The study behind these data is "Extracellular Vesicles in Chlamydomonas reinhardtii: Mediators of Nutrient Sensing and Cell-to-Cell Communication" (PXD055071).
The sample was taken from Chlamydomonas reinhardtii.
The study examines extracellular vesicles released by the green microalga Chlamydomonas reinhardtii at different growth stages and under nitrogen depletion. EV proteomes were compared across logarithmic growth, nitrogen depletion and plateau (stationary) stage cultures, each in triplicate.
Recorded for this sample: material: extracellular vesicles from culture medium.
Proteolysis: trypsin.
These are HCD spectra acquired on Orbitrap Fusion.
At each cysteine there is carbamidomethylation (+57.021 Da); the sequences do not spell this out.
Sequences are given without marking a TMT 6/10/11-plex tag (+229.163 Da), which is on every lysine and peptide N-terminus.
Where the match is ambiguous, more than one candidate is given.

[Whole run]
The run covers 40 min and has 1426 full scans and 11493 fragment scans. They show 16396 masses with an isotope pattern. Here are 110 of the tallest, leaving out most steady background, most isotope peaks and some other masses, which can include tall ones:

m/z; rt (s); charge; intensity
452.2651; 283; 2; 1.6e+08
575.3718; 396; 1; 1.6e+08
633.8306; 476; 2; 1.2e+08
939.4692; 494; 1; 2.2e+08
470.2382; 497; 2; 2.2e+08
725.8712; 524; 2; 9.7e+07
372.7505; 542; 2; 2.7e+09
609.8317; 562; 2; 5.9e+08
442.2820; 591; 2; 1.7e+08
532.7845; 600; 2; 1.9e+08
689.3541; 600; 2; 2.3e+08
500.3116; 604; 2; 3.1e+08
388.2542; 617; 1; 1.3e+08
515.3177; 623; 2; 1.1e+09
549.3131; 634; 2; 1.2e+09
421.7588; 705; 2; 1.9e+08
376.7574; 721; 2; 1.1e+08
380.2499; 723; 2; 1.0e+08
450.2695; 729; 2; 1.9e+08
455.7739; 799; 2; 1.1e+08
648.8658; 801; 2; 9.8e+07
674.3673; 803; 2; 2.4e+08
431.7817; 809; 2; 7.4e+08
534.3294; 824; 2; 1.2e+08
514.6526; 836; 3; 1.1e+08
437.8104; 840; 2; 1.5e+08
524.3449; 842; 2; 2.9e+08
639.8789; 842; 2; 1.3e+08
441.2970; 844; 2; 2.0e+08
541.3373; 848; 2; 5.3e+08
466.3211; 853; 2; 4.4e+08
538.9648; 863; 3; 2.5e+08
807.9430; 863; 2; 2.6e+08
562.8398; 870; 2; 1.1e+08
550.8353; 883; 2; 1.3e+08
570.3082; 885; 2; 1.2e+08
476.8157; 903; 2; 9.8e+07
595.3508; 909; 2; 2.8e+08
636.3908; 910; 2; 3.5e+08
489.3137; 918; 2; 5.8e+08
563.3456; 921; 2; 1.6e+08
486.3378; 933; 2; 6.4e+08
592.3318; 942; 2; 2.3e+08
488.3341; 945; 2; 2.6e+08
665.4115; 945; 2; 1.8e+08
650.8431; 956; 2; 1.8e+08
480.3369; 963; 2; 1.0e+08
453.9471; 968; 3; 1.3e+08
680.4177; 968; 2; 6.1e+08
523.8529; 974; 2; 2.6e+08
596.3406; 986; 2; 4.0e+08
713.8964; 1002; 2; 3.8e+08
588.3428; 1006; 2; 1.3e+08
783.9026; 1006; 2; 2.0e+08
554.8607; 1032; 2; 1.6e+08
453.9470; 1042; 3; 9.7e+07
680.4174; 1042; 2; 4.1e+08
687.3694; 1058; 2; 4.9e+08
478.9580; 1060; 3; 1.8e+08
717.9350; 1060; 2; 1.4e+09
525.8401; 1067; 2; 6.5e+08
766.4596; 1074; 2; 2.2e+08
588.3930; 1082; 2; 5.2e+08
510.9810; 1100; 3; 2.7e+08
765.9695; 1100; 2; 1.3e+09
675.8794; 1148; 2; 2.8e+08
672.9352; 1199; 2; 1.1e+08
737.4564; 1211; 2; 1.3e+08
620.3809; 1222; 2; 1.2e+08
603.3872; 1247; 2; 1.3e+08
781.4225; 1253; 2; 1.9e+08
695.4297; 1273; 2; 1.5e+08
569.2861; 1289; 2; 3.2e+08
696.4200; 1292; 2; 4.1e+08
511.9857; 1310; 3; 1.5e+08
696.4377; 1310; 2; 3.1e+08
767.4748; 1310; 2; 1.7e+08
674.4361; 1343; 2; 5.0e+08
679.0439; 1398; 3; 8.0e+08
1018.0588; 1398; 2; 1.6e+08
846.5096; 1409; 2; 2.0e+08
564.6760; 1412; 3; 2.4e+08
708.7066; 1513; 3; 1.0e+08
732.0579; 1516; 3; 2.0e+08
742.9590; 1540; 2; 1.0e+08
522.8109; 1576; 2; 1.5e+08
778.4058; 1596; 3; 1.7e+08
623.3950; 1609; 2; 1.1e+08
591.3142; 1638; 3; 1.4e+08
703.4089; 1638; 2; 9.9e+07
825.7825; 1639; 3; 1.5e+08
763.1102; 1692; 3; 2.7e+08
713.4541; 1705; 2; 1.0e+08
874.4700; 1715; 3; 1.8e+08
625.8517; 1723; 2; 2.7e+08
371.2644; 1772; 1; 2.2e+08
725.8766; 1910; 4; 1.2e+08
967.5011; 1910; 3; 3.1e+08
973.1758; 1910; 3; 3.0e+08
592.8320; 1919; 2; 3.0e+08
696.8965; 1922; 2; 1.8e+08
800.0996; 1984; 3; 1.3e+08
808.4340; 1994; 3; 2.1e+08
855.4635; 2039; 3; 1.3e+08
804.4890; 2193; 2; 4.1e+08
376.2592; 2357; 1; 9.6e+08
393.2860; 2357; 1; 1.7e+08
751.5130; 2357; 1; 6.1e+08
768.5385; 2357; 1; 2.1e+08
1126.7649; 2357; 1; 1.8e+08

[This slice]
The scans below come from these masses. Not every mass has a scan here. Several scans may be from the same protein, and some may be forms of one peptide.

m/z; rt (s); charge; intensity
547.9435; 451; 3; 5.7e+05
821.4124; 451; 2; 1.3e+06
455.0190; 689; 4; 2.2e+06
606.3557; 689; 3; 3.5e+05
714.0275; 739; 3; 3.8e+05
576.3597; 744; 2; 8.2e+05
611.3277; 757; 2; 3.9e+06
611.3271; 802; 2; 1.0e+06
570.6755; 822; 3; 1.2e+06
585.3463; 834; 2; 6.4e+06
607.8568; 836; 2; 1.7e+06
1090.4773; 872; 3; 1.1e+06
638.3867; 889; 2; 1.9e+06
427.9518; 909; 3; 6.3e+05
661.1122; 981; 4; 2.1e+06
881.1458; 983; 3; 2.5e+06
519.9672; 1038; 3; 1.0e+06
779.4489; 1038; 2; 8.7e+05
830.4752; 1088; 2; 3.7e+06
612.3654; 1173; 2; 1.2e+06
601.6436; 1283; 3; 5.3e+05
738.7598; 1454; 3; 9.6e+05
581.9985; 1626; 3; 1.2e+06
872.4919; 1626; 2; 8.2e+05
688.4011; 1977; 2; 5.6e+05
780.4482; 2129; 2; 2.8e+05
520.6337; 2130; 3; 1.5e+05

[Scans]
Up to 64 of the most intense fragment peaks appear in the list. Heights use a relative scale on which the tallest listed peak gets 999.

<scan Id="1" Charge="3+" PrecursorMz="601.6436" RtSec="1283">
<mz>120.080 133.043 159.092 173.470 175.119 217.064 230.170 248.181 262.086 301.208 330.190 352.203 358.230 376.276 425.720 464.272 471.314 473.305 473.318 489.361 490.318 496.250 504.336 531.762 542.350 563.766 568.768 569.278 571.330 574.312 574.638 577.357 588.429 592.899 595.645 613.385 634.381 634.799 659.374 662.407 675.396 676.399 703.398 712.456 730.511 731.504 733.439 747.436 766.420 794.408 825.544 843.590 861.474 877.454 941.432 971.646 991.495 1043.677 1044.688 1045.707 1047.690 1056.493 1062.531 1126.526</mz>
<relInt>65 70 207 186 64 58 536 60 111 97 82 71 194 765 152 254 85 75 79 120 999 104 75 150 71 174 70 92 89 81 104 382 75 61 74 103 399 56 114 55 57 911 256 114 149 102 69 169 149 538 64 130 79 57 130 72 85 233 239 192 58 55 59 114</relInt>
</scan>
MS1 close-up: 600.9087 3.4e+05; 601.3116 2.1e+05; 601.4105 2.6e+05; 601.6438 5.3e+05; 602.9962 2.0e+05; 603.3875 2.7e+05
Peak labels:
- C(cam) immonium, 133.043
- W immonium, 159.092
- whole tag, 230.170
- internal M[Oxidation]N, 262.086
- b1, 301.208
- y3-17^2, 330.190
- y1, 376.276
- b2, 464.272
- y2, 490.318
- y6-17^2, 496.250
- b3, 577.357
- b4, 634.381
- y3-17, 659.374
- y3, 676.399
- y4, 747.436
- b5, 794.408
- y5, 861.474
- y6-17, 991.495
- b8-64, 1062.531
- b8, 1126.526
Leading candidate: AYIGCM[Oxidation]NAWNK at M+1
Assignment confidence: confident, 99%
Alternative assignments: none close
Protein: Uncharacterized protein (CHLRE_09g392319v5, A8J064)

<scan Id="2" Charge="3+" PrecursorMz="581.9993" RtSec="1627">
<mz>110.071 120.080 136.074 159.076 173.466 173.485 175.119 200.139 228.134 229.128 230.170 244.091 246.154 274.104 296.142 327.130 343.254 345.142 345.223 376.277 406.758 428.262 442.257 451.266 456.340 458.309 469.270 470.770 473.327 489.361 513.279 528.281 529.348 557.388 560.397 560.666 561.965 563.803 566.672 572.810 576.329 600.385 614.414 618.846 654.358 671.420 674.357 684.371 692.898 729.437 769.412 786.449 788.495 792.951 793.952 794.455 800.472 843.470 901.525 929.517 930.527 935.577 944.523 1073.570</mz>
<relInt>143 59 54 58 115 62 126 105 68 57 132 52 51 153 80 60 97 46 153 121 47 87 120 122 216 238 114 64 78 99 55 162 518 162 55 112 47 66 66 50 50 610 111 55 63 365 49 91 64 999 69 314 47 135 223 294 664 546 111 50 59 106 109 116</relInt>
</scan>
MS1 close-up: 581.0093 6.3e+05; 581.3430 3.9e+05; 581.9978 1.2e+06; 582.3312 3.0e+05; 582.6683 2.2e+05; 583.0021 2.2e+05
Peak labels:
- internal TG, 159.076
- y1, 175.119
- y2-17, 229.128
- whole tag, 230.170
- internal GDA, 244.091
- y2, 246.154
- internal TGD, 274.104
- b1, 343.254
- internal TGDA, 345.142
- y3, 345.223
- b2, 456.340
- y4, 458.309
- y5, 529.348
- b3, 557.388
- precursor-17^3, 576.329
- y6, 600.385
- b4, 614.414
- y7, 671.420
- b5, 729.437
- y8-17, 769.412
- y8, 786.449
- b6, 800.472
- y9, 843.470
- b7, 901.525
- y10, 944.523
- b9, 1073.570
Leading candidate: LLTGDATGDAAALVAR
Assignment confidence: confident, 99%
Alternative assignments: none close
Protein: U-box domain-containing protein (CHLRE_03g144344v5, A0A2K3DV65)

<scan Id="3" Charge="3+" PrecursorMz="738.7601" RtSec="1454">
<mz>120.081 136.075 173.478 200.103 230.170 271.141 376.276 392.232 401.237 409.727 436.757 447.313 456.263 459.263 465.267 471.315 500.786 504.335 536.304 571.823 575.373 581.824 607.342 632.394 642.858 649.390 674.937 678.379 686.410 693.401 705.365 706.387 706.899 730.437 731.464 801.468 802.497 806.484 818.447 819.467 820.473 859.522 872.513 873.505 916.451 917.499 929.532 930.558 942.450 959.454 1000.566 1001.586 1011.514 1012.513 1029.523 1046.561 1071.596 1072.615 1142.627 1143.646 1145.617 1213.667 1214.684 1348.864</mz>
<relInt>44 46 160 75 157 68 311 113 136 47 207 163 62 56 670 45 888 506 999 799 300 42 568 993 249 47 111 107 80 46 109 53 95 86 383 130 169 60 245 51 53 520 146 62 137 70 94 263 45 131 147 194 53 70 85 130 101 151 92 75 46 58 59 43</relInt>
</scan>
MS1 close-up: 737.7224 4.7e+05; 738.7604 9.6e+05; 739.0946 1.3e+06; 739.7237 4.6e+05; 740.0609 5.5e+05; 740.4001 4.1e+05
Peak labels:
- internal AAG, 200.103
- whole tag, 230.170
- internal AAGA, 271.141
- y1, 376.276
- y2, 447.313
- b3, 471.315
- y3, 504.335
- y4, 575.373
- y5, 632.394
- b6, 730.437
- y6, 731.464
- b7, 801.468
- y7, 802.497
- y8, 859.522
- b8, 872.513
- b9, 929.532
- y9, 930.558
- b10, 1000.566
- y10, 1001.586
- b11, 1071.596
- y11, 1072.615
- b12, 1142.627
- b13, 1213.667
Leading candidate: VAATGTAAGAAAAAAGAVGAGAK
Assignment confidence: confident, 99%
Alternative assignments: none close
Protein: Uncharacterized protein (CHLRE_02g095125v5, A0A2K3E1T9)

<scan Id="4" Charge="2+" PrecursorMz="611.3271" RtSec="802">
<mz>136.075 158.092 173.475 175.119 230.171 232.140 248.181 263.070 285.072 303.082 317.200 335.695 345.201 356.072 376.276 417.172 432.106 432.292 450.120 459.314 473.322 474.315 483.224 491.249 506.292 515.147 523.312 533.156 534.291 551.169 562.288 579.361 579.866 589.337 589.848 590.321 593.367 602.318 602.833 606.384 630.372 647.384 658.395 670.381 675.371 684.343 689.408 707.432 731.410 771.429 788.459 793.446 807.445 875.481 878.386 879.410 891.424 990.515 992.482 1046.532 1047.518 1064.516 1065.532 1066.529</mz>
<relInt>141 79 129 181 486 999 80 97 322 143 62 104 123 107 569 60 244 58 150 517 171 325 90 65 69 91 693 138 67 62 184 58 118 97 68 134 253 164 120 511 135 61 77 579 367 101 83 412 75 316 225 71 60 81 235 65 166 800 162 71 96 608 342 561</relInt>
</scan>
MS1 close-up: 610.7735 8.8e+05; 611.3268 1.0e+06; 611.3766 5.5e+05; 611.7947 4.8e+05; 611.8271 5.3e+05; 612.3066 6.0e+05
Peak labels:
- y1-17, 158.092
- y1, 175.119
- whole tag, 230.171
- y2, 232.140
- y4-17, 417.172
- b2, 491.249
- a3, 534.291
- b3, 562.288
- precursor-18^2, 602.318
- b4, 675.371
- y7, 731.410
- b5, 788.459
- b6, 875.481
- b7, 990.515
Leading candidate: TCAILSN[Deamidated]GR
Assignment confidence: confident, 99%
Alternative assignments: none close
Protein: Uncharacterized protein (CHLRE_02g095125v5, A0A2K3E1T9)

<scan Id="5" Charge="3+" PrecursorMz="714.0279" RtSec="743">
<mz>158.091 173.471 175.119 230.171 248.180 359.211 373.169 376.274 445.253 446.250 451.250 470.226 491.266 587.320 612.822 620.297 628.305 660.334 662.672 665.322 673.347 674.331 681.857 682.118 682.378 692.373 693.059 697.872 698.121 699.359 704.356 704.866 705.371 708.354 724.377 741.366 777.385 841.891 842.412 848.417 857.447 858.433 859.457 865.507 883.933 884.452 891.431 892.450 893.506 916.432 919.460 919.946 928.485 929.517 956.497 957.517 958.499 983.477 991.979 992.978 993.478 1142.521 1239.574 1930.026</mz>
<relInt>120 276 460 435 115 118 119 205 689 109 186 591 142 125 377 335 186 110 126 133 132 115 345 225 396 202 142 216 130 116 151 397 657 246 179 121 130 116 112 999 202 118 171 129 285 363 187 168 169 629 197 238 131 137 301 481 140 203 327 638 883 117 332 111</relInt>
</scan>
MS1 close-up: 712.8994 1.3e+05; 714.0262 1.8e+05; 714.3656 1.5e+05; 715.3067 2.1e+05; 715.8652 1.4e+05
Peak labels:
- y1-17, 158.091
- y1, 175.119
- whole tag, 230.171
- b1, 359.211
- y4, 445.253
- b6^2, 451.250
- b7-17^2, 491.266
- b3, 587.320
- b9^2, 612.822
- y11^2, 620.297
- precursor-17^3, 708.354
- b11^2, 741.366
- y14^2, 777.385
- y15^2, 841.891
- b13^2, 848.417
- b14^2, 883.933
- b6-17, 884.452
- y16^2, 891.431
- y8, 916.432
- b15^2, 919.460
- b16^2, 983.477
- y10, 1142.521
- y11, 1239.574
Leading candidate: EVESARPPEPCVDAAQR
Assignment confidence: confident, 99%
Alternative assignments: none close
Protein: Uncharacterized protein (CHLRE_12g485000v5, A8JHR6)

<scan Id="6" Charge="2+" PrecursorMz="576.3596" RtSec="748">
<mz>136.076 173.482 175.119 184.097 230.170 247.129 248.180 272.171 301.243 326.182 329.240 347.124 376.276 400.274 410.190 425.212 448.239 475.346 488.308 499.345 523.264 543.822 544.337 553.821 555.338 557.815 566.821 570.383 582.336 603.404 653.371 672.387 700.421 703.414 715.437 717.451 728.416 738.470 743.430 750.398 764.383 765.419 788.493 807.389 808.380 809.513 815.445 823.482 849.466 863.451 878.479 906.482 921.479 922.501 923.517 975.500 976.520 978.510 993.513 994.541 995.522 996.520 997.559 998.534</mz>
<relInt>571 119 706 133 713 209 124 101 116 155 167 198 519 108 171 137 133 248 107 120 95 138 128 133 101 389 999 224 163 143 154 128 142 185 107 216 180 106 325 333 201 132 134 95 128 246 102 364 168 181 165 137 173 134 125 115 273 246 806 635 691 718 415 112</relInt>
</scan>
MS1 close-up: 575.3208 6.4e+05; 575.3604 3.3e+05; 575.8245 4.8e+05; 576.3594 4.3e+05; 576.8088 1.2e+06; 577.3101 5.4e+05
Peak labels:
- y1, 175.119
- whole tag, 230.170
- a1, 301.243
- y3-17, 326.182
- b1, 329.240
- b2, 400.274
- b3, 499.345
- b4, 570.383
- y6, 582.336
- y7, 653.371
- b6, 738.470
- b7, 809.513
- y9, 823.482
Leading candidate: VAVAPAAPAR
Assignment confidence: confident, 99%
Alternative assignments: none close
Protein: Plastid lipid-associated protein/fibrillin conserved domain-containing protein (CHLRE_07g325736v5, A0A2K3DJF7)

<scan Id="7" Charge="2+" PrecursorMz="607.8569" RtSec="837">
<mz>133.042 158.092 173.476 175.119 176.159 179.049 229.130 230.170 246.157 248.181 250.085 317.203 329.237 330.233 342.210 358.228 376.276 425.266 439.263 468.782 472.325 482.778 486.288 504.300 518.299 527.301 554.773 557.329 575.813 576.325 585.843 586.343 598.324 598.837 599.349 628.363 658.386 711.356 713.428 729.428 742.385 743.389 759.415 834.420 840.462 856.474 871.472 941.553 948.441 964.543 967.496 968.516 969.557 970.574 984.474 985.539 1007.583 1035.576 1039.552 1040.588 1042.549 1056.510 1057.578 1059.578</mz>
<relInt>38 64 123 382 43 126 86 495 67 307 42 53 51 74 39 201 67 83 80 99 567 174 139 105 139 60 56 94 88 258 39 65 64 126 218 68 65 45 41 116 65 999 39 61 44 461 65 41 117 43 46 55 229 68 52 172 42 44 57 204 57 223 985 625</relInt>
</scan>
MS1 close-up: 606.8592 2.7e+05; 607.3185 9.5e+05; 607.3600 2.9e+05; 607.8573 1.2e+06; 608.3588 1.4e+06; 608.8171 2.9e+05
Peak labels:
- y1-17, 158.092
- y1, 175.119
- y2-17, 229.130
- whole tag, 230.170
- y2, 246.157
- a1, 330.233
- y3-17, 342.210
- b1, 358.228
- y4, 472.325
- b2, 486.288
- b3, 557.329
- precursor-17^2, 599.349
- b4, 628.363
- y6, 658.386
- y7, 729.428
- b5, 743.389
- y8-17, 840.462
- b6, 856.474
- b7, 969.557
- b8, 1040.588
Leading candidate: QQAADLIAR
Assignment confidence: confident, 99%
Alternative assignments: none close
Protein: Uncharacterized protein (CHLRE_12g494100v5, A0A2K3D1T9)

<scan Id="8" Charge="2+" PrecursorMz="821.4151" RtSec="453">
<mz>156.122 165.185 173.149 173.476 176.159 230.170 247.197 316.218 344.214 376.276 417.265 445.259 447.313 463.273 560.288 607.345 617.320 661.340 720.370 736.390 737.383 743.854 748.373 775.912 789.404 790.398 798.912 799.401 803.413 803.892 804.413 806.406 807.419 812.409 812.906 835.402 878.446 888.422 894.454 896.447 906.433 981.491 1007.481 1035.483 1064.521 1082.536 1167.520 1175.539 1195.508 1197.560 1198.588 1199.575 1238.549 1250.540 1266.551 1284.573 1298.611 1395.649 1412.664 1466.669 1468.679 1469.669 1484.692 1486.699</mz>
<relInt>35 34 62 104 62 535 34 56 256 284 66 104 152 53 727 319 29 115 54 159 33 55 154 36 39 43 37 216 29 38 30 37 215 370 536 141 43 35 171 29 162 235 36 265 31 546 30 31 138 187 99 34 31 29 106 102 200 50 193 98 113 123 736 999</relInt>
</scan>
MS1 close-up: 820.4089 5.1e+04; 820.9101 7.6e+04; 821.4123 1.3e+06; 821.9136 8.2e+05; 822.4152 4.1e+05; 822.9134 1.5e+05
Peak labels:
- whole tag, 230.170
- a1, 316.218
- b1, 344.214
- y1, 376.276
- a2, 417.265
- b2, 445.259
- y2, 447.313
- b3, 560.288
- y3, 607.345
- b4, 661.340
- a5, 720.370
- y4, 736.390
- b5, 748.373
- y5-18, 789.404
- y5-17, 790.398
- y5, 807.419
- precursor-18^2, 812.409
- precursor-17^2, 812.906
- b6, 835.402
- a7, 878.446
- b7-18, 888.422
- y6, 894.454
- b7, 906.433
- y7, 981.491
- a8, 1007.481
- b8, 1035.483
- y8-18, 1064.521
- y8, 1082.536
- a9, 1167.520
- b9, 1195.508
- y9, 1197.560
- a10, 1238.549
- b10, 1266.551
- y10, 1298.611
Leading candidate: NTDTSSAECAK
Assignment confidence: confident, 99%
Alternative assignments: none close
Protein: Uncharacterized protein (CHLRE_02g095125v5, A0A2K3E1T9)

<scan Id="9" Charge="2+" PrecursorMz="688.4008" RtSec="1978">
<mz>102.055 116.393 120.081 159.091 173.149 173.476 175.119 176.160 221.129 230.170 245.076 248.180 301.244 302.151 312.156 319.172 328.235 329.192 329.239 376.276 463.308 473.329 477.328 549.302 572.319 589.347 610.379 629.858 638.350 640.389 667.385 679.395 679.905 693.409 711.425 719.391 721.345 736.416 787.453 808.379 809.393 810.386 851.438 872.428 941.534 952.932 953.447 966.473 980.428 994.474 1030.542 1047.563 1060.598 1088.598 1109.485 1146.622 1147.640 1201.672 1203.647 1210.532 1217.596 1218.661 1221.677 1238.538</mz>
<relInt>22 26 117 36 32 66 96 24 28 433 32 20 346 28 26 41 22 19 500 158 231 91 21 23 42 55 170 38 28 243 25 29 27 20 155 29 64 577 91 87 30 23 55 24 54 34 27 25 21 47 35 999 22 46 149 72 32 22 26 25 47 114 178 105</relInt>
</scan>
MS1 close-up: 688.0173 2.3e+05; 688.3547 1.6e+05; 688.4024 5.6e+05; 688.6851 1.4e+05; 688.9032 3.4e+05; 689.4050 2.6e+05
Peak labels:
- F immonium, 120.081
- y1, 175.119
- whole tag, 230.170
- a1, 301.244
- internal FPG, 302.151
- internal PVD, 312.156
- b1, 329.239
- y5-17, 572.319
- y5, 589.347
- b4, 640.389
- precursor-18^2, 679.395
- y6-17, 719.391
- y6, 736.416
- b5, 787.453
- y7, 851.438
- b7, 941.534
- y9-17, 1030.542
- y9, 1047.563
- a8, 1060.598
- b8, 1088.598
- b9, 1201.672
Leading candidate: VPVDFPGFIR
Assignment confidence: confident, 99%
Alternative assignments: none close
Protein: Uncharacterized protein (CHLRE_13g577850v5, A0A2K3D068)

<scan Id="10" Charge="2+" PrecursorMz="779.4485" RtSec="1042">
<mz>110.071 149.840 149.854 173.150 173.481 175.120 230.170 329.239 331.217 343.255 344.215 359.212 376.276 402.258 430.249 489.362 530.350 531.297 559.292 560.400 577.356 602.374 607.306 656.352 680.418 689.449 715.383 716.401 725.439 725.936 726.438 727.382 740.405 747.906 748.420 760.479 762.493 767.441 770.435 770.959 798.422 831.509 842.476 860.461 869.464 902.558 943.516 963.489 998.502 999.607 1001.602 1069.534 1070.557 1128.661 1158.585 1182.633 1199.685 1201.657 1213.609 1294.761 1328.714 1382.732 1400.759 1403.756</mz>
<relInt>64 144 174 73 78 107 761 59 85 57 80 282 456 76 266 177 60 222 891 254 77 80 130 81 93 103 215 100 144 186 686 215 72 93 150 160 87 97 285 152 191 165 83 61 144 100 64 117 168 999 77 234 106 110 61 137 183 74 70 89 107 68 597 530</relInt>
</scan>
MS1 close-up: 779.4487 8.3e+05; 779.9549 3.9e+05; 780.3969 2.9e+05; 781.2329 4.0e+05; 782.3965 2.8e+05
Peak labels:
- whole tag, 230.170
- a1, 331.217
- b1, 359.212
- y1, 376.276
- a2, 402.258
- b2, 430.249
- y2, 489.362
- a3, 531.297
- b3, 559.292
- y3, 560.400
- b4, 656.352
- y4, 689.449
- b5, 727.382
- y5, 760.479
- precursor-18^2, 770.435
- b6, 798.422
- y6, 831.509
- b7, 869.464
- y7, 902.558
- b8, 998.502
- y8, 999.607
- b9, 1069.534
- y9, 1128.661
- b10, 1182.633
- y10, 1199.685
Leading candidate: EAEPAAAEALK
Assignment confidence: confident, 99%
Alternative assignments: none close
Protein: Charged multivesicular body protein 5 (CHLRE_13g577950v5, A0A2K3D047)

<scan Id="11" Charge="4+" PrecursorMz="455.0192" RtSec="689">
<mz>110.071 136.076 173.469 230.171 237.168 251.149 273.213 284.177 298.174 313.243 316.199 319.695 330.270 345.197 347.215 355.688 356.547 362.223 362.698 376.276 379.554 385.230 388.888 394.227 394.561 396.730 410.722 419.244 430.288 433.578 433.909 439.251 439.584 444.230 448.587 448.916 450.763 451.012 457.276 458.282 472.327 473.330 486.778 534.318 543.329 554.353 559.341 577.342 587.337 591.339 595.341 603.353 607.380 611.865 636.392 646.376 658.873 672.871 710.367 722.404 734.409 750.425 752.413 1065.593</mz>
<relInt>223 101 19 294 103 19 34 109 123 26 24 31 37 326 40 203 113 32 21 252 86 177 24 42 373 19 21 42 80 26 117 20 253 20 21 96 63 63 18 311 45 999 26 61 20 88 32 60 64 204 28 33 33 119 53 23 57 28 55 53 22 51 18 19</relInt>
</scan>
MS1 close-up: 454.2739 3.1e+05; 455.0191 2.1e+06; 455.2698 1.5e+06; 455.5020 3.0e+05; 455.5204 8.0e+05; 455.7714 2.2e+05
Peak labels:
- H immonium, 110.071
- Y immonium, 136.076
- whole tag, 230.171
- y2^2, 237.168
- internal IH, 251.149
- b3^2, 298.174
- b1, 345.197
- b4^2, 355.688
- b5^3, 356.547
- y1, 376.276
- b6^3, 394.561
- a2, 430.288
- b7^3, 448.916
- precursor-17^4, 450.763
- precursor-17^4 isotope, 451.012
- b2, 458.282
- y2, 473.330
- b5^2, 534.318
- y5^2, 554.353
- internal DKN, 587.337
- b6^2, 591.339
- b3, 595.341
- y6-17^2, 603.353
- y6^2, 611.865
- y3, 636.392
- b7^2, 672.871
- b4, 710.367
Leading candidate: DIHDKNYPK
Assignment confidence: confident, 99%
Alternative assignments: none close
Protein: Histone H1 (ch1, Q39576)

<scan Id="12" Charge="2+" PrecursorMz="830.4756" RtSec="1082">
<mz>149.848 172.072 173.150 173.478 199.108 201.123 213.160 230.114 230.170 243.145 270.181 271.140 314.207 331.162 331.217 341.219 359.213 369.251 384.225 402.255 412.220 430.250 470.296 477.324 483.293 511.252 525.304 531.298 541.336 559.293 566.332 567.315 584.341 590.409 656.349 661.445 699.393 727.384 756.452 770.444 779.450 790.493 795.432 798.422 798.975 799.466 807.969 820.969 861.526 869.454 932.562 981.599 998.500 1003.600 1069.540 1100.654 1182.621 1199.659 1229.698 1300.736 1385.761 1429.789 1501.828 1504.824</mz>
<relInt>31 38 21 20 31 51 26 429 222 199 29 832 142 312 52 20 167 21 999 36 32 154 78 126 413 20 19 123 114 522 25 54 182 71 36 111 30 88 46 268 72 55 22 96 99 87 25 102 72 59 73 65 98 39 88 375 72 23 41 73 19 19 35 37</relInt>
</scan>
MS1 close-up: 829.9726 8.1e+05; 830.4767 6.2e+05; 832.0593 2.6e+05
Peak labels:
- whole tag, 230.170
- a1, 331.217
- b1, 359.213
- a2, 402.255
- b2, 430.250
- y2, 477.324
- internal PAAAEA, 511.252
- a3, 531.298
- b3, 559.293
- y3, 590.409
- b4, 656.349
- y4, 661.445
- a5, 699.393
- b5, 727.384
- b11^2, 770.444
- y5, 790.493
- b6, 798.422
- precursor-18^2, 820.969
- y6, 861.526
- b7, 869.454
- y7, 932.562
- b8, 998.500
- y8, 1003.600
- b9, 1069.540
- y9, 1100.654
- b10, 1182.621
- y10, 1229.698
- y11, 1300.736
Leading candidate: EAEPAAAEALKT at M+1
Assignment confidence: confident, 99%
Alternative assignments: none close
Protein: Charged multivesicular body protein 5 (CHLRE_13g577950v5, A0A2K3D047)

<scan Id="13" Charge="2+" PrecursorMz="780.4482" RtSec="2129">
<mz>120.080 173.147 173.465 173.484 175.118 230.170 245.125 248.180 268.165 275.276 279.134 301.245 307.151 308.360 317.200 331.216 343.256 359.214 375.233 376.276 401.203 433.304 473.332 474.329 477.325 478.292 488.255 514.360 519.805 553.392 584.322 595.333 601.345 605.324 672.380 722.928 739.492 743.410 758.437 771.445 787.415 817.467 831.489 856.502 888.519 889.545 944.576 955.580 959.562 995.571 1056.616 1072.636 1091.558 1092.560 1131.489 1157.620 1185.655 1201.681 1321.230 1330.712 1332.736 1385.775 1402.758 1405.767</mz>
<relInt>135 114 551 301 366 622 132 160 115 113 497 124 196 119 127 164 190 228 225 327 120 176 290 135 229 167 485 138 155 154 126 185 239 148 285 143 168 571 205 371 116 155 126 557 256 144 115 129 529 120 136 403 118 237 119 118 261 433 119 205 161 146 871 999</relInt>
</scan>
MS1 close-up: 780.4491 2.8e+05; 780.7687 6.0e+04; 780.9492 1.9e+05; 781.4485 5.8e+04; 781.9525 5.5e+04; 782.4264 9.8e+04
Peak labels:
- y1, 175.118
- whole tag, 230.170
- y2-17, 245.125
- a1, 331.216
- b1, 359.214
- y3, 375.233
- b2, 488.255
- b3, 601.345
- y5, 605.324
- b4, 672.380
- b5, 743.410
- precursor-18^2, 771.445
- y7, 817.467
- b6, 856.502
- y8, 888.519
- b7, 955.580
- y9, 959.562
- b8, 1056.616
- y10, 1072.636
- b9, 1185.655
- y11, 1201.681
- b11, 1385.775
Leading candidate: EEIAALVTELSR
Assignment confidence: confident, 99%
Alternative assignments: none close
Protein: Plastid lipid-associated protein/fibrillin conserved domain-containing protein (CHLRE_07g325736v5, A0A2K3DJF7)

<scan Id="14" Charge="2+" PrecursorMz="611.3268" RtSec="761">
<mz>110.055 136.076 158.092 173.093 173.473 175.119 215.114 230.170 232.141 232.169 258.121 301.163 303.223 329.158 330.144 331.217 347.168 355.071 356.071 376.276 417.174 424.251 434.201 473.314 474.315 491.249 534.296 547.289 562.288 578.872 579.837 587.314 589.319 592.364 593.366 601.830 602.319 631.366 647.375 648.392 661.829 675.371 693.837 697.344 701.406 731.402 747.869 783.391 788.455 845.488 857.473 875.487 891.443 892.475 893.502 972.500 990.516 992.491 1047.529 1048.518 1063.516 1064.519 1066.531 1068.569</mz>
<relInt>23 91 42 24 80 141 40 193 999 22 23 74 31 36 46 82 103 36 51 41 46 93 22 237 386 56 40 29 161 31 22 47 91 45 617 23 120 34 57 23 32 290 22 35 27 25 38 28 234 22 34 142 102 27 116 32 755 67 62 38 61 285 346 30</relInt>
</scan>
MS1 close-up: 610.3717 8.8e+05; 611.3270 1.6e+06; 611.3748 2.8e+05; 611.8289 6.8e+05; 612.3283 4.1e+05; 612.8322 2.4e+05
Same precursor as scan 4. The peaks in common include scan 4's b3, b4, b5, b6, b7, y1, y2 and y7.
Peak labels:
- y1-17, 158.092
- y1, 175.119
- y2-17, 215.114
- whole tag, 230.170
- y2, 232.141
- a1, 303.223
- y3-18, 329.158
- y3-17, 330.144
- b1, 331.217
- y3, 347.168
- y4-17, 417.174
- y4, 434.201
- b2, 491.249
- a3, 534.296
- y5, 547.289
- b3, 562.288
- precursor-18^2, 602.319
- a4, 647.375
- b4, 675.371
- y7, 731.402
- b5, 788.455
- b6-18, 857.473
- b6, 875.487
- y8, 891.443
- b7-18, 972.500
- b7, 990.516
- b8, 1047.529
Leading candidate: TCAILSN[Deamidated]GR
Assignment confidence: confident, 99%
Alternative assignments: none close
Protein: Uncharacterized protein (CHLRE_02g095125v5, A0A2K3E1T9)

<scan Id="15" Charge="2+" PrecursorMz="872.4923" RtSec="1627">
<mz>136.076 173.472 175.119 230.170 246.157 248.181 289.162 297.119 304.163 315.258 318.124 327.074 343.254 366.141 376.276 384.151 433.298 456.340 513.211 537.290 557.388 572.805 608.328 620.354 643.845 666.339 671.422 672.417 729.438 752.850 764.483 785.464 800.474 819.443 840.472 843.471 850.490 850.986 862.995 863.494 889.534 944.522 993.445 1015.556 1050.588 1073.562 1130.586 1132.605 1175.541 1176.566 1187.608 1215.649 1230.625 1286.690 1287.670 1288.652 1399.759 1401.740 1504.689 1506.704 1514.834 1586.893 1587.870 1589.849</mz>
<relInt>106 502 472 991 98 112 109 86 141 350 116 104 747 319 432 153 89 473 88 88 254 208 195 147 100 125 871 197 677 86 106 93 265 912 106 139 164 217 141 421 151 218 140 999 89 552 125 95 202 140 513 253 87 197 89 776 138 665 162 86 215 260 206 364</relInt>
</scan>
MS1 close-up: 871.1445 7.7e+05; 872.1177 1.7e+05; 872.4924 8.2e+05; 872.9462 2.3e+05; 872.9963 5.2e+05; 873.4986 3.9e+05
The same neutral mass as scan 2, at another charge and at about the same time. Recurring here: that scan's b5, b6, b9, y1, y2, y7, y9 and y10.
Peak labels:
- y1, 175.119
- whole tag, 230.170
- y2, 246.157
- a1, 315.258
- b1, 343.254
- b2, 456.340
- b3, 557.388
- y7, 671.422
- b5, 729.438
- b6, 800.474
- y9, 843.471
- precursor-18^2, 863.494
- y10, 944.522
- y11, 1015.556
- b9, 1073.562
- y12, 1130.586
- y13, 1187.608
- b11, 1215.649
- b12, 1286.690
- y14, 1288.652
- b13, 1399.759
- y15, 1401.740
Leading candidate: LLTGDATGDAAALVAR
Assignment confidence: confident, 99%
Alternative assignments: none close
Protein: U-box domain-containing protein (CHLRE_03g144344v5, A0A2K3DV65)

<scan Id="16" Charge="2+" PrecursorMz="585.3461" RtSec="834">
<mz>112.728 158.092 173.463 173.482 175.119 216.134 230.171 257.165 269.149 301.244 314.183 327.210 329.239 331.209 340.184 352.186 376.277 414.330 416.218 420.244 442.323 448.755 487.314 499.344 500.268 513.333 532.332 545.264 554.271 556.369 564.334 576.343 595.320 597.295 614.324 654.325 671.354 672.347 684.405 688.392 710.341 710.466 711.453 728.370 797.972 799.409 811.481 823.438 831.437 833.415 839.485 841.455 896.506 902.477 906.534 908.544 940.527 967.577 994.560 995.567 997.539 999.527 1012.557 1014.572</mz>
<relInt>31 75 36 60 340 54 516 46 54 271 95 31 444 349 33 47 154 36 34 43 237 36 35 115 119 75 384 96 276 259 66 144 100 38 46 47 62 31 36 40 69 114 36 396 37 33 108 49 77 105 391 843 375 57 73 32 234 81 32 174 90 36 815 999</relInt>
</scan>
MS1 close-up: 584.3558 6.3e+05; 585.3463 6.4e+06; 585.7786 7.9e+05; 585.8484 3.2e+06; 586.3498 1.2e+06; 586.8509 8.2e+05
Peak labels:
- y1-17, 158.092
- y1, 175.119
- whole tag, 230.171
- y2-17, 257.165
- a1, 301.244
- y3-17, 314.183
- b1, 329.239
- y3, 331.209
- a2, 414.330
- b2, 442.323
- b3, 499.344
- b4, 556.369
- precursor-18^2, 576.343
- y6-17, 597.295
- y6, 614.324
- y7-17, 654.325
- y7, 671.354
- y8, 728.370
- y9-18, 823.438
- b7, 839.485
- y9, 841.455
- b8, 896.506
- a9, 967.577
- b9, 995.567
Leading candidate: VLGGPGEGVR
Assignment confidence: confident, 98%
Alternative assignments: none close
Protein: Uncharacterized protein (CHLRE_02g095125v5, A0A2K3E1T9)

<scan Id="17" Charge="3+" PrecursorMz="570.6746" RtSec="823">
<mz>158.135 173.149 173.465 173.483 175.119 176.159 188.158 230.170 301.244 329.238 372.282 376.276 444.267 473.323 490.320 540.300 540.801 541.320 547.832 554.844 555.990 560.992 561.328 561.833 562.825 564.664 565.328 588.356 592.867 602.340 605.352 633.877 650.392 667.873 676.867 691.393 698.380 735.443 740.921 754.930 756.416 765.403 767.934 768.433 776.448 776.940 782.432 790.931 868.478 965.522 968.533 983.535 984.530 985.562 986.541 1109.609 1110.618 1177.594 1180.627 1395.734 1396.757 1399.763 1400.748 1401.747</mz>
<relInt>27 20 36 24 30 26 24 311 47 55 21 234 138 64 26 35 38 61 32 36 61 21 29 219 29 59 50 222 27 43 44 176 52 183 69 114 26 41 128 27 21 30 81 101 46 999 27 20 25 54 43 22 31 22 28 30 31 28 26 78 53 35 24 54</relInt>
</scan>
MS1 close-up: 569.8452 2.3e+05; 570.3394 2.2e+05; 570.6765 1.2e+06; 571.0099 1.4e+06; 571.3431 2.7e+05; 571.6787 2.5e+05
Peak labels:
- whole tag, 230.170
- a1, 301.244
- b1, 329.238
- y1, 376.276
- b2, 444.267
- y5^2, 554.844
- b6^2, 561.833
- precursor-18^3, 564.664
- y3, 588.356
- b4, 602.340
- y7^2, 633.877
- b8^2, 667.873
- y8^2, 691.393
- b5, 765.403
Leading candidate: VDGTYKPDK
Assignment confidence: leaning, 80%
Alternative assignments: other, doubtful, 20%
Protein: RRM domain-containing protein (CHLRE_13g566700v5, A0A2K3CZB9), if the peptide is right

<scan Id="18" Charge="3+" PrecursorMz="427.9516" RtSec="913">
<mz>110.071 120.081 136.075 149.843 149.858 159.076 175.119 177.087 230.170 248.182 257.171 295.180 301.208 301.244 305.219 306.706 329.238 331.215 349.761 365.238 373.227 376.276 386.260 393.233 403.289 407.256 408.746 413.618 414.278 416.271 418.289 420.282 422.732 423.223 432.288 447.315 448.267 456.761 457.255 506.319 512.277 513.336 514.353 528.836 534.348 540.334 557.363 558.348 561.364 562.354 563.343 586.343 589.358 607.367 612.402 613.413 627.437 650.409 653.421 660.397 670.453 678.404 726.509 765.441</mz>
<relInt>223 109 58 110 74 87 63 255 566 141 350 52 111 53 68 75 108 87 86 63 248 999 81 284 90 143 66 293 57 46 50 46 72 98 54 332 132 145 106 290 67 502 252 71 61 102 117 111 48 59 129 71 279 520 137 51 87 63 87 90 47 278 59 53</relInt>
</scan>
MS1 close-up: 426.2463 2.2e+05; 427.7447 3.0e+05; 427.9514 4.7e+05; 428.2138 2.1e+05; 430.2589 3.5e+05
Peak labels: none made
Leading candidate: no reliable match

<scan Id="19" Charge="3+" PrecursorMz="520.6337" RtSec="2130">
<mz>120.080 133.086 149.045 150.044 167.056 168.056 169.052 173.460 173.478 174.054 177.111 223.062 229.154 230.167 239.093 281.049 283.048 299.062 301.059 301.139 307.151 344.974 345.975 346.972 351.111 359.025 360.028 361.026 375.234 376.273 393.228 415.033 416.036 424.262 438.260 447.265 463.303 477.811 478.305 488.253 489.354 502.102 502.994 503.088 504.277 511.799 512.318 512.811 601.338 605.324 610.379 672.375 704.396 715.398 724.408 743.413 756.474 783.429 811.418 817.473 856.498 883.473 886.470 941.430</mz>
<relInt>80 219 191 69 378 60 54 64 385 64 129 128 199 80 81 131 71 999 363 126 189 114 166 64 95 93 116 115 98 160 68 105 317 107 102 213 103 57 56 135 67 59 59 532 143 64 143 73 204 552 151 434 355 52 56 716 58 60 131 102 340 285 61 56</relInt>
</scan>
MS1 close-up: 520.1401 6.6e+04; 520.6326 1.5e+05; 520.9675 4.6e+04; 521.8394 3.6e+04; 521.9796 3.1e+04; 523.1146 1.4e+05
The same neutral mass as scan 13, at another charge and at about the same time. The peaks in common include scan 13's b2, b3, b4, b5, b6, y3, y5 and y7.
Peak labels:
- whole tag, 230.167
- y3, 375.234
- b2, 488.253
- y4, 504.277
- b3, 601.338
- y5, 605.324
- b4, 672.375
- y6, 704.396
- b5, 743.413
- y7, 817.473
- b6, 856.498
Leading candidate: EEIAALVTELSR
Assignment confidence: confident, 99%
Alternative assignments: none close
Protein: Plastid lipid-associated protein/fibrillin conserved domain-containing protein (CHLRE_07g325736v5, A0A2K3DJF7)

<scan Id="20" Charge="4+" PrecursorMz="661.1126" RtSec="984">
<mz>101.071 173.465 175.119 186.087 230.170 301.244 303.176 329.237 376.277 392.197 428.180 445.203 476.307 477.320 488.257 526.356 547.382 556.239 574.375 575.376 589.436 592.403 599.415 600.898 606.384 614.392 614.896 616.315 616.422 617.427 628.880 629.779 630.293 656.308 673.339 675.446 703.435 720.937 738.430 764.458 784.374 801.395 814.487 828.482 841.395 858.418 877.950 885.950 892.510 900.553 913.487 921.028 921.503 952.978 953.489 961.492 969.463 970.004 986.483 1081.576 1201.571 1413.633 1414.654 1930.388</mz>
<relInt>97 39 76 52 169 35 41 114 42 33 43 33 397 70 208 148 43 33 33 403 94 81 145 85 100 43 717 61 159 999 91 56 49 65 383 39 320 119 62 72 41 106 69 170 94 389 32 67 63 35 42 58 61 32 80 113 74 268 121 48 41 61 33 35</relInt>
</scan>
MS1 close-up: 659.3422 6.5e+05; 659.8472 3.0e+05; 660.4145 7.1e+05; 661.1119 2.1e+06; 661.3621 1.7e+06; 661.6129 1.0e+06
Peak labels:
- Q immonium, 101.071
- y1, 175.119
- internal QG, 186.087
- whole tag, 230.170
- a1, 301.244
- y2, 303.176
- b1, 329.237
- internal PDSQ, 428.180
- b2, 476.307
- y4, 488.257
- internal PAK, 526.356
- a3, 547.382
- internal PDSQQ, 556.239
- b3, 575.376
- b7-17^2, 606.384
- b7^2, 614.896
- y5, 616.315
- y6-17, 656.308
- y6, 673.339
- b4, 703.435
- b9^2, 720.937
- b10^2, 764.458
- y7-17, 784.374
- y7, 801.395
- b11^2, 828.482
- y8-17, 841.395
- y8, 858.418
- y14^2, 885.950
- b12^2, 892.510
- b13^2, 921.028
- y16-17^2, 961.492
- y9-17, 969.463
- y16^2, 970.004
- y9, 986.483
- y11, 1201.571
- y13, 1413.633
Leading candidate: VFVQPAKPDSQQGQGQGQQR
Assignment confidence: confident, 99%
Alternative assignments: none close
Protein: Protein kinase domain-containing protein (CHLRE_17g739250v5, A0A2K3CRL8)

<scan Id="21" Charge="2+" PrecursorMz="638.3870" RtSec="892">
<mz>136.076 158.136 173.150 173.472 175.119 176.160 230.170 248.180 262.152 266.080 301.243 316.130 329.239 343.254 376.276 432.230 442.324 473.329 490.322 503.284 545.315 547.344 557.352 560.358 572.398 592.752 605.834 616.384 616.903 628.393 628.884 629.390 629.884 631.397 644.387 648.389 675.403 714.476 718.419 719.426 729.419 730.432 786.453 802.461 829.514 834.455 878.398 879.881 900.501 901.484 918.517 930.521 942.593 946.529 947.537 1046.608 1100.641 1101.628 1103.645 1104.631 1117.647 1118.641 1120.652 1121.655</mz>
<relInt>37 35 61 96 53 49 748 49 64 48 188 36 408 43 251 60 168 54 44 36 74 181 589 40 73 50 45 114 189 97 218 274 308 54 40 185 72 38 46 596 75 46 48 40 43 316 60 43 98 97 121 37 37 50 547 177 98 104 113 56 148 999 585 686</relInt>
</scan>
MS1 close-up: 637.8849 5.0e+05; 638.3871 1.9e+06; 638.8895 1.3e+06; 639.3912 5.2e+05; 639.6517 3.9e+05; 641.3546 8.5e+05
Peak labels:
- whole tag, 230.170
- a1, 301.243
- b1, 329.239
- y1, 376.276
- b2, 442.324
- y2, 490.322
- y3, 547.344
- b3, 557.352
- b4, 628.393
- precursor-18^2, 629.390
- y4, 648.389
- y5, 719.426
- b6, 786.453
- y6, 834.455
- b7, 900.501
- y7-17, 930.521
- y7, 947.537
Leading candidate: VLDATGNK
Assignment confidence: confident, 99%
Alternative assignments: none close
Protein: Leucine-rich repeat-containing N-terminal plant-type domain-containing protein (CHLRE_13g584450v5, A0A2K3D0L8)

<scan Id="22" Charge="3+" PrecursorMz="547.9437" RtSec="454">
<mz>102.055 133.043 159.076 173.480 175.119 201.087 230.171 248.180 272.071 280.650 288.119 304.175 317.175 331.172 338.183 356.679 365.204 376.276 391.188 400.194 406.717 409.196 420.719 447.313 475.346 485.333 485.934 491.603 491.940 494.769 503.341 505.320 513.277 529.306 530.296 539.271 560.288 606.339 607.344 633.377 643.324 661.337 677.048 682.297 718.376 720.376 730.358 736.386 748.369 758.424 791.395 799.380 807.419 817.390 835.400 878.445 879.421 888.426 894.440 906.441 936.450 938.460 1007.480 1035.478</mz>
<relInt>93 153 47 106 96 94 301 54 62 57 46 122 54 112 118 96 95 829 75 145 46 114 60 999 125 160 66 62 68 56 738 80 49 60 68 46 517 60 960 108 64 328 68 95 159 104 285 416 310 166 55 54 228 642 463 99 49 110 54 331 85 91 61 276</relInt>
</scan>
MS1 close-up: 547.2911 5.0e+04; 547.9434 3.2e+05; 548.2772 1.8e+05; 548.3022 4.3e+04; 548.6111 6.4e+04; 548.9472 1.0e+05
The same neutral mass as scan 8, in a different charge state and at about the same time. Recurring here: that scan's b6, b7, b8, y1, y2, y3, y4 and y5.
Peak labels:
- E immonium, 102.055
- C(cam) immonium, 133.043
- internal SA, 159.076
- internal AE, 201.087
- whole tag, 230.171
- internal SAE, 288.119
- y3^2, 304.175
- y1, 376.276
- y2, 447.313
- b3, 560.288
- y3, 607.344
- b4-18, 643.324
- b4, 661.337
- y4-18, 718.376
- a5, 720.376
- b5-18, 730.358
- y4, 736.386
- b5, 748.369
- y5, 807.419
- b6-18, 817.390
- b6, 835.400
- a7, 878.445
- b7-18, 888.426
- b7, 906.441
- a8, 1007.480
- b8, 1035.478
Leading candidate: NTDTSSAECAK
Assignment confidence: confident, 99%
Alternative assignments: none close
Protein: Uncharacterized protein (CHLRE_02g095125v5, A0A2K3E1T9)

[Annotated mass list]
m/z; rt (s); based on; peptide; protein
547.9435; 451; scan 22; NTDTSSAECAK; Uncharacterized protein (A0A2K3E1T9)
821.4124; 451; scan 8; NTDTSSAECAK; Uncharacterized protein (A0A2K3E1T9)
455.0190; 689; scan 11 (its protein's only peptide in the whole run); DIHDKNYPK; ch1 (rests on one peptide)
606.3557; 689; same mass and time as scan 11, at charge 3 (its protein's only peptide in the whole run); DIHDKNYPK; ch1 (rests on one peptide)
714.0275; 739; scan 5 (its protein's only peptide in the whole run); EVESARPPEPCVDAAQR; Uncharacterized protein (A8JHR6) (rests on one peptide)
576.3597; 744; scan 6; VAVAPAAPAR; Plastid lipid-associated protein/fibrillin conserved domain-containing protein (A0A2K3DJF7)
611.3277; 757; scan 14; TCAILSN[Deamidated]GR; Uncharacterized protein (A0A2K3E1T9)
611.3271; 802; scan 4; TCAILSN[Deamidated]GR; Uncharacterized protein (A0A2K3E1T9)
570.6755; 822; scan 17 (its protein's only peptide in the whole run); VDGTYKPDK (uncertain); RRM domain-containing protein (A0A2K3CZB9), if the peptide is right (rests on one peptide)
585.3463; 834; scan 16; VLGGPGEGVR; Uncharacterized protein (A0A2K3E1T9)
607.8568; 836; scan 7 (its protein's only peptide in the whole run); QQAADLIAR; Uncharacterized protein (A0A2K3D1T9) (rests on one peptide)
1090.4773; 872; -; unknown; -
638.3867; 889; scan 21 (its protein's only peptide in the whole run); VLDATGNK; Leucine-rich repeat-containing N-terminal plant-type domain-containing protein (A0A2K3D0L8) (rests on one peptide)
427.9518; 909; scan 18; unknown; -
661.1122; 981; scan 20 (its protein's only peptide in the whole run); VFVQPAKPDSQQGQGQGQQR; Protein kinase domain-containing protein (A0A2K3CRL8) (rests on one peptide)
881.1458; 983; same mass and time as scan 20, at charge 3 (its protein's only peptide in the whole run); VFVQPAKPDSQQGQGQGQQR; Protein kinase domain-containing protein (A0A2K3CRL8) (rests on one peptide)
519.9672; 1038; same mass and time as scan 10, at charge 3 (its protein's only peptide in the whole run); EAEPAAAEALK; Charged multivesicular body protein 5 (A0A2K3D047) (rests on one peptide)
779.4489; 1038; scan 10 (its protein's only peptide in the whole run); EAEPAAAEALK; Charged multivesicular body protein 5 (A0A2K3D047) (rests on one peptide)
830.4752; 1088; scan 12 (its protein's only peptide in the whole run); EAEPAAAEALKT at M+1; Charged multivesicular body protein 5 (A0A2K3D047) (rests on one peptide)
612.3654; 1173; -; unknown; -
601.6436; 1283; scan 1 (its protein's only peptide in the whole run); AYIGCM[Oxidation]NAWNK at M+1; Uncharacterized protein (A8J064) (rests on one peptide)
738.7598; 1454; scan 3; VAATGTAAGAAAAAAGAVGAGAK; Uncharacterized protein (A0A2K3E1T9)
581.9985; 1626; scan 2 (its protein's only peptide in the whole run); LLTGDATGDAAALVAR; U-box domain-containing protein (A0A2K3DV65) (rests on one peptide)
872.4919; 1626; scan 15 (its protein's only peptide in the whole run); LLTGDATGDAAALVAR; U-box domain-containing protein (A0A2K3DV65) (rests on one peptide)
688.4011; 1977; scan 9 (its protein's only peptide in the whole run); VPVDFPGFIR; Uncharacterized protein (A0A2K3D068) (rests on one peptide)
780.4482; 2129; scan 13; EEIAALVTELSR; Plastid lipid-associated protein/fibrillin conserved domain-containing protein (A0A2K3DJF7)
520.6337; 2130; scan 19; EEIAALVTELSR; Plastid lipid-associated protein/fibrillin conserved domain-containing protein (A0A2K3DJF7)

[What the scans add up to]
- Scans 3, 4, 8, 14, 16 and 22: 4 peptides of Uncharacterized protein (CHLRE_02g095125v5, A0A2K3E1T9). These scans cover residues 440-448, 628-637, 1016-1026 and 1364-1386 of its 1902 residues.
- Scans 6, 13 and 19: 2 peptides of Plastid lipid-associated protein/fibrillin conserved domain-containing protein (CHLRE_07g325736v5, A0A2K3DJF7). These scans cover residues 94-105 and 340-349 of its 530 residues.
- Scans 10 and 12: 2 peptides of Charged multivesicular body protein 5 (CHLRE_13g577950v5, A0A2K3D047). These scans cover residues 205-216 of its 216 residues.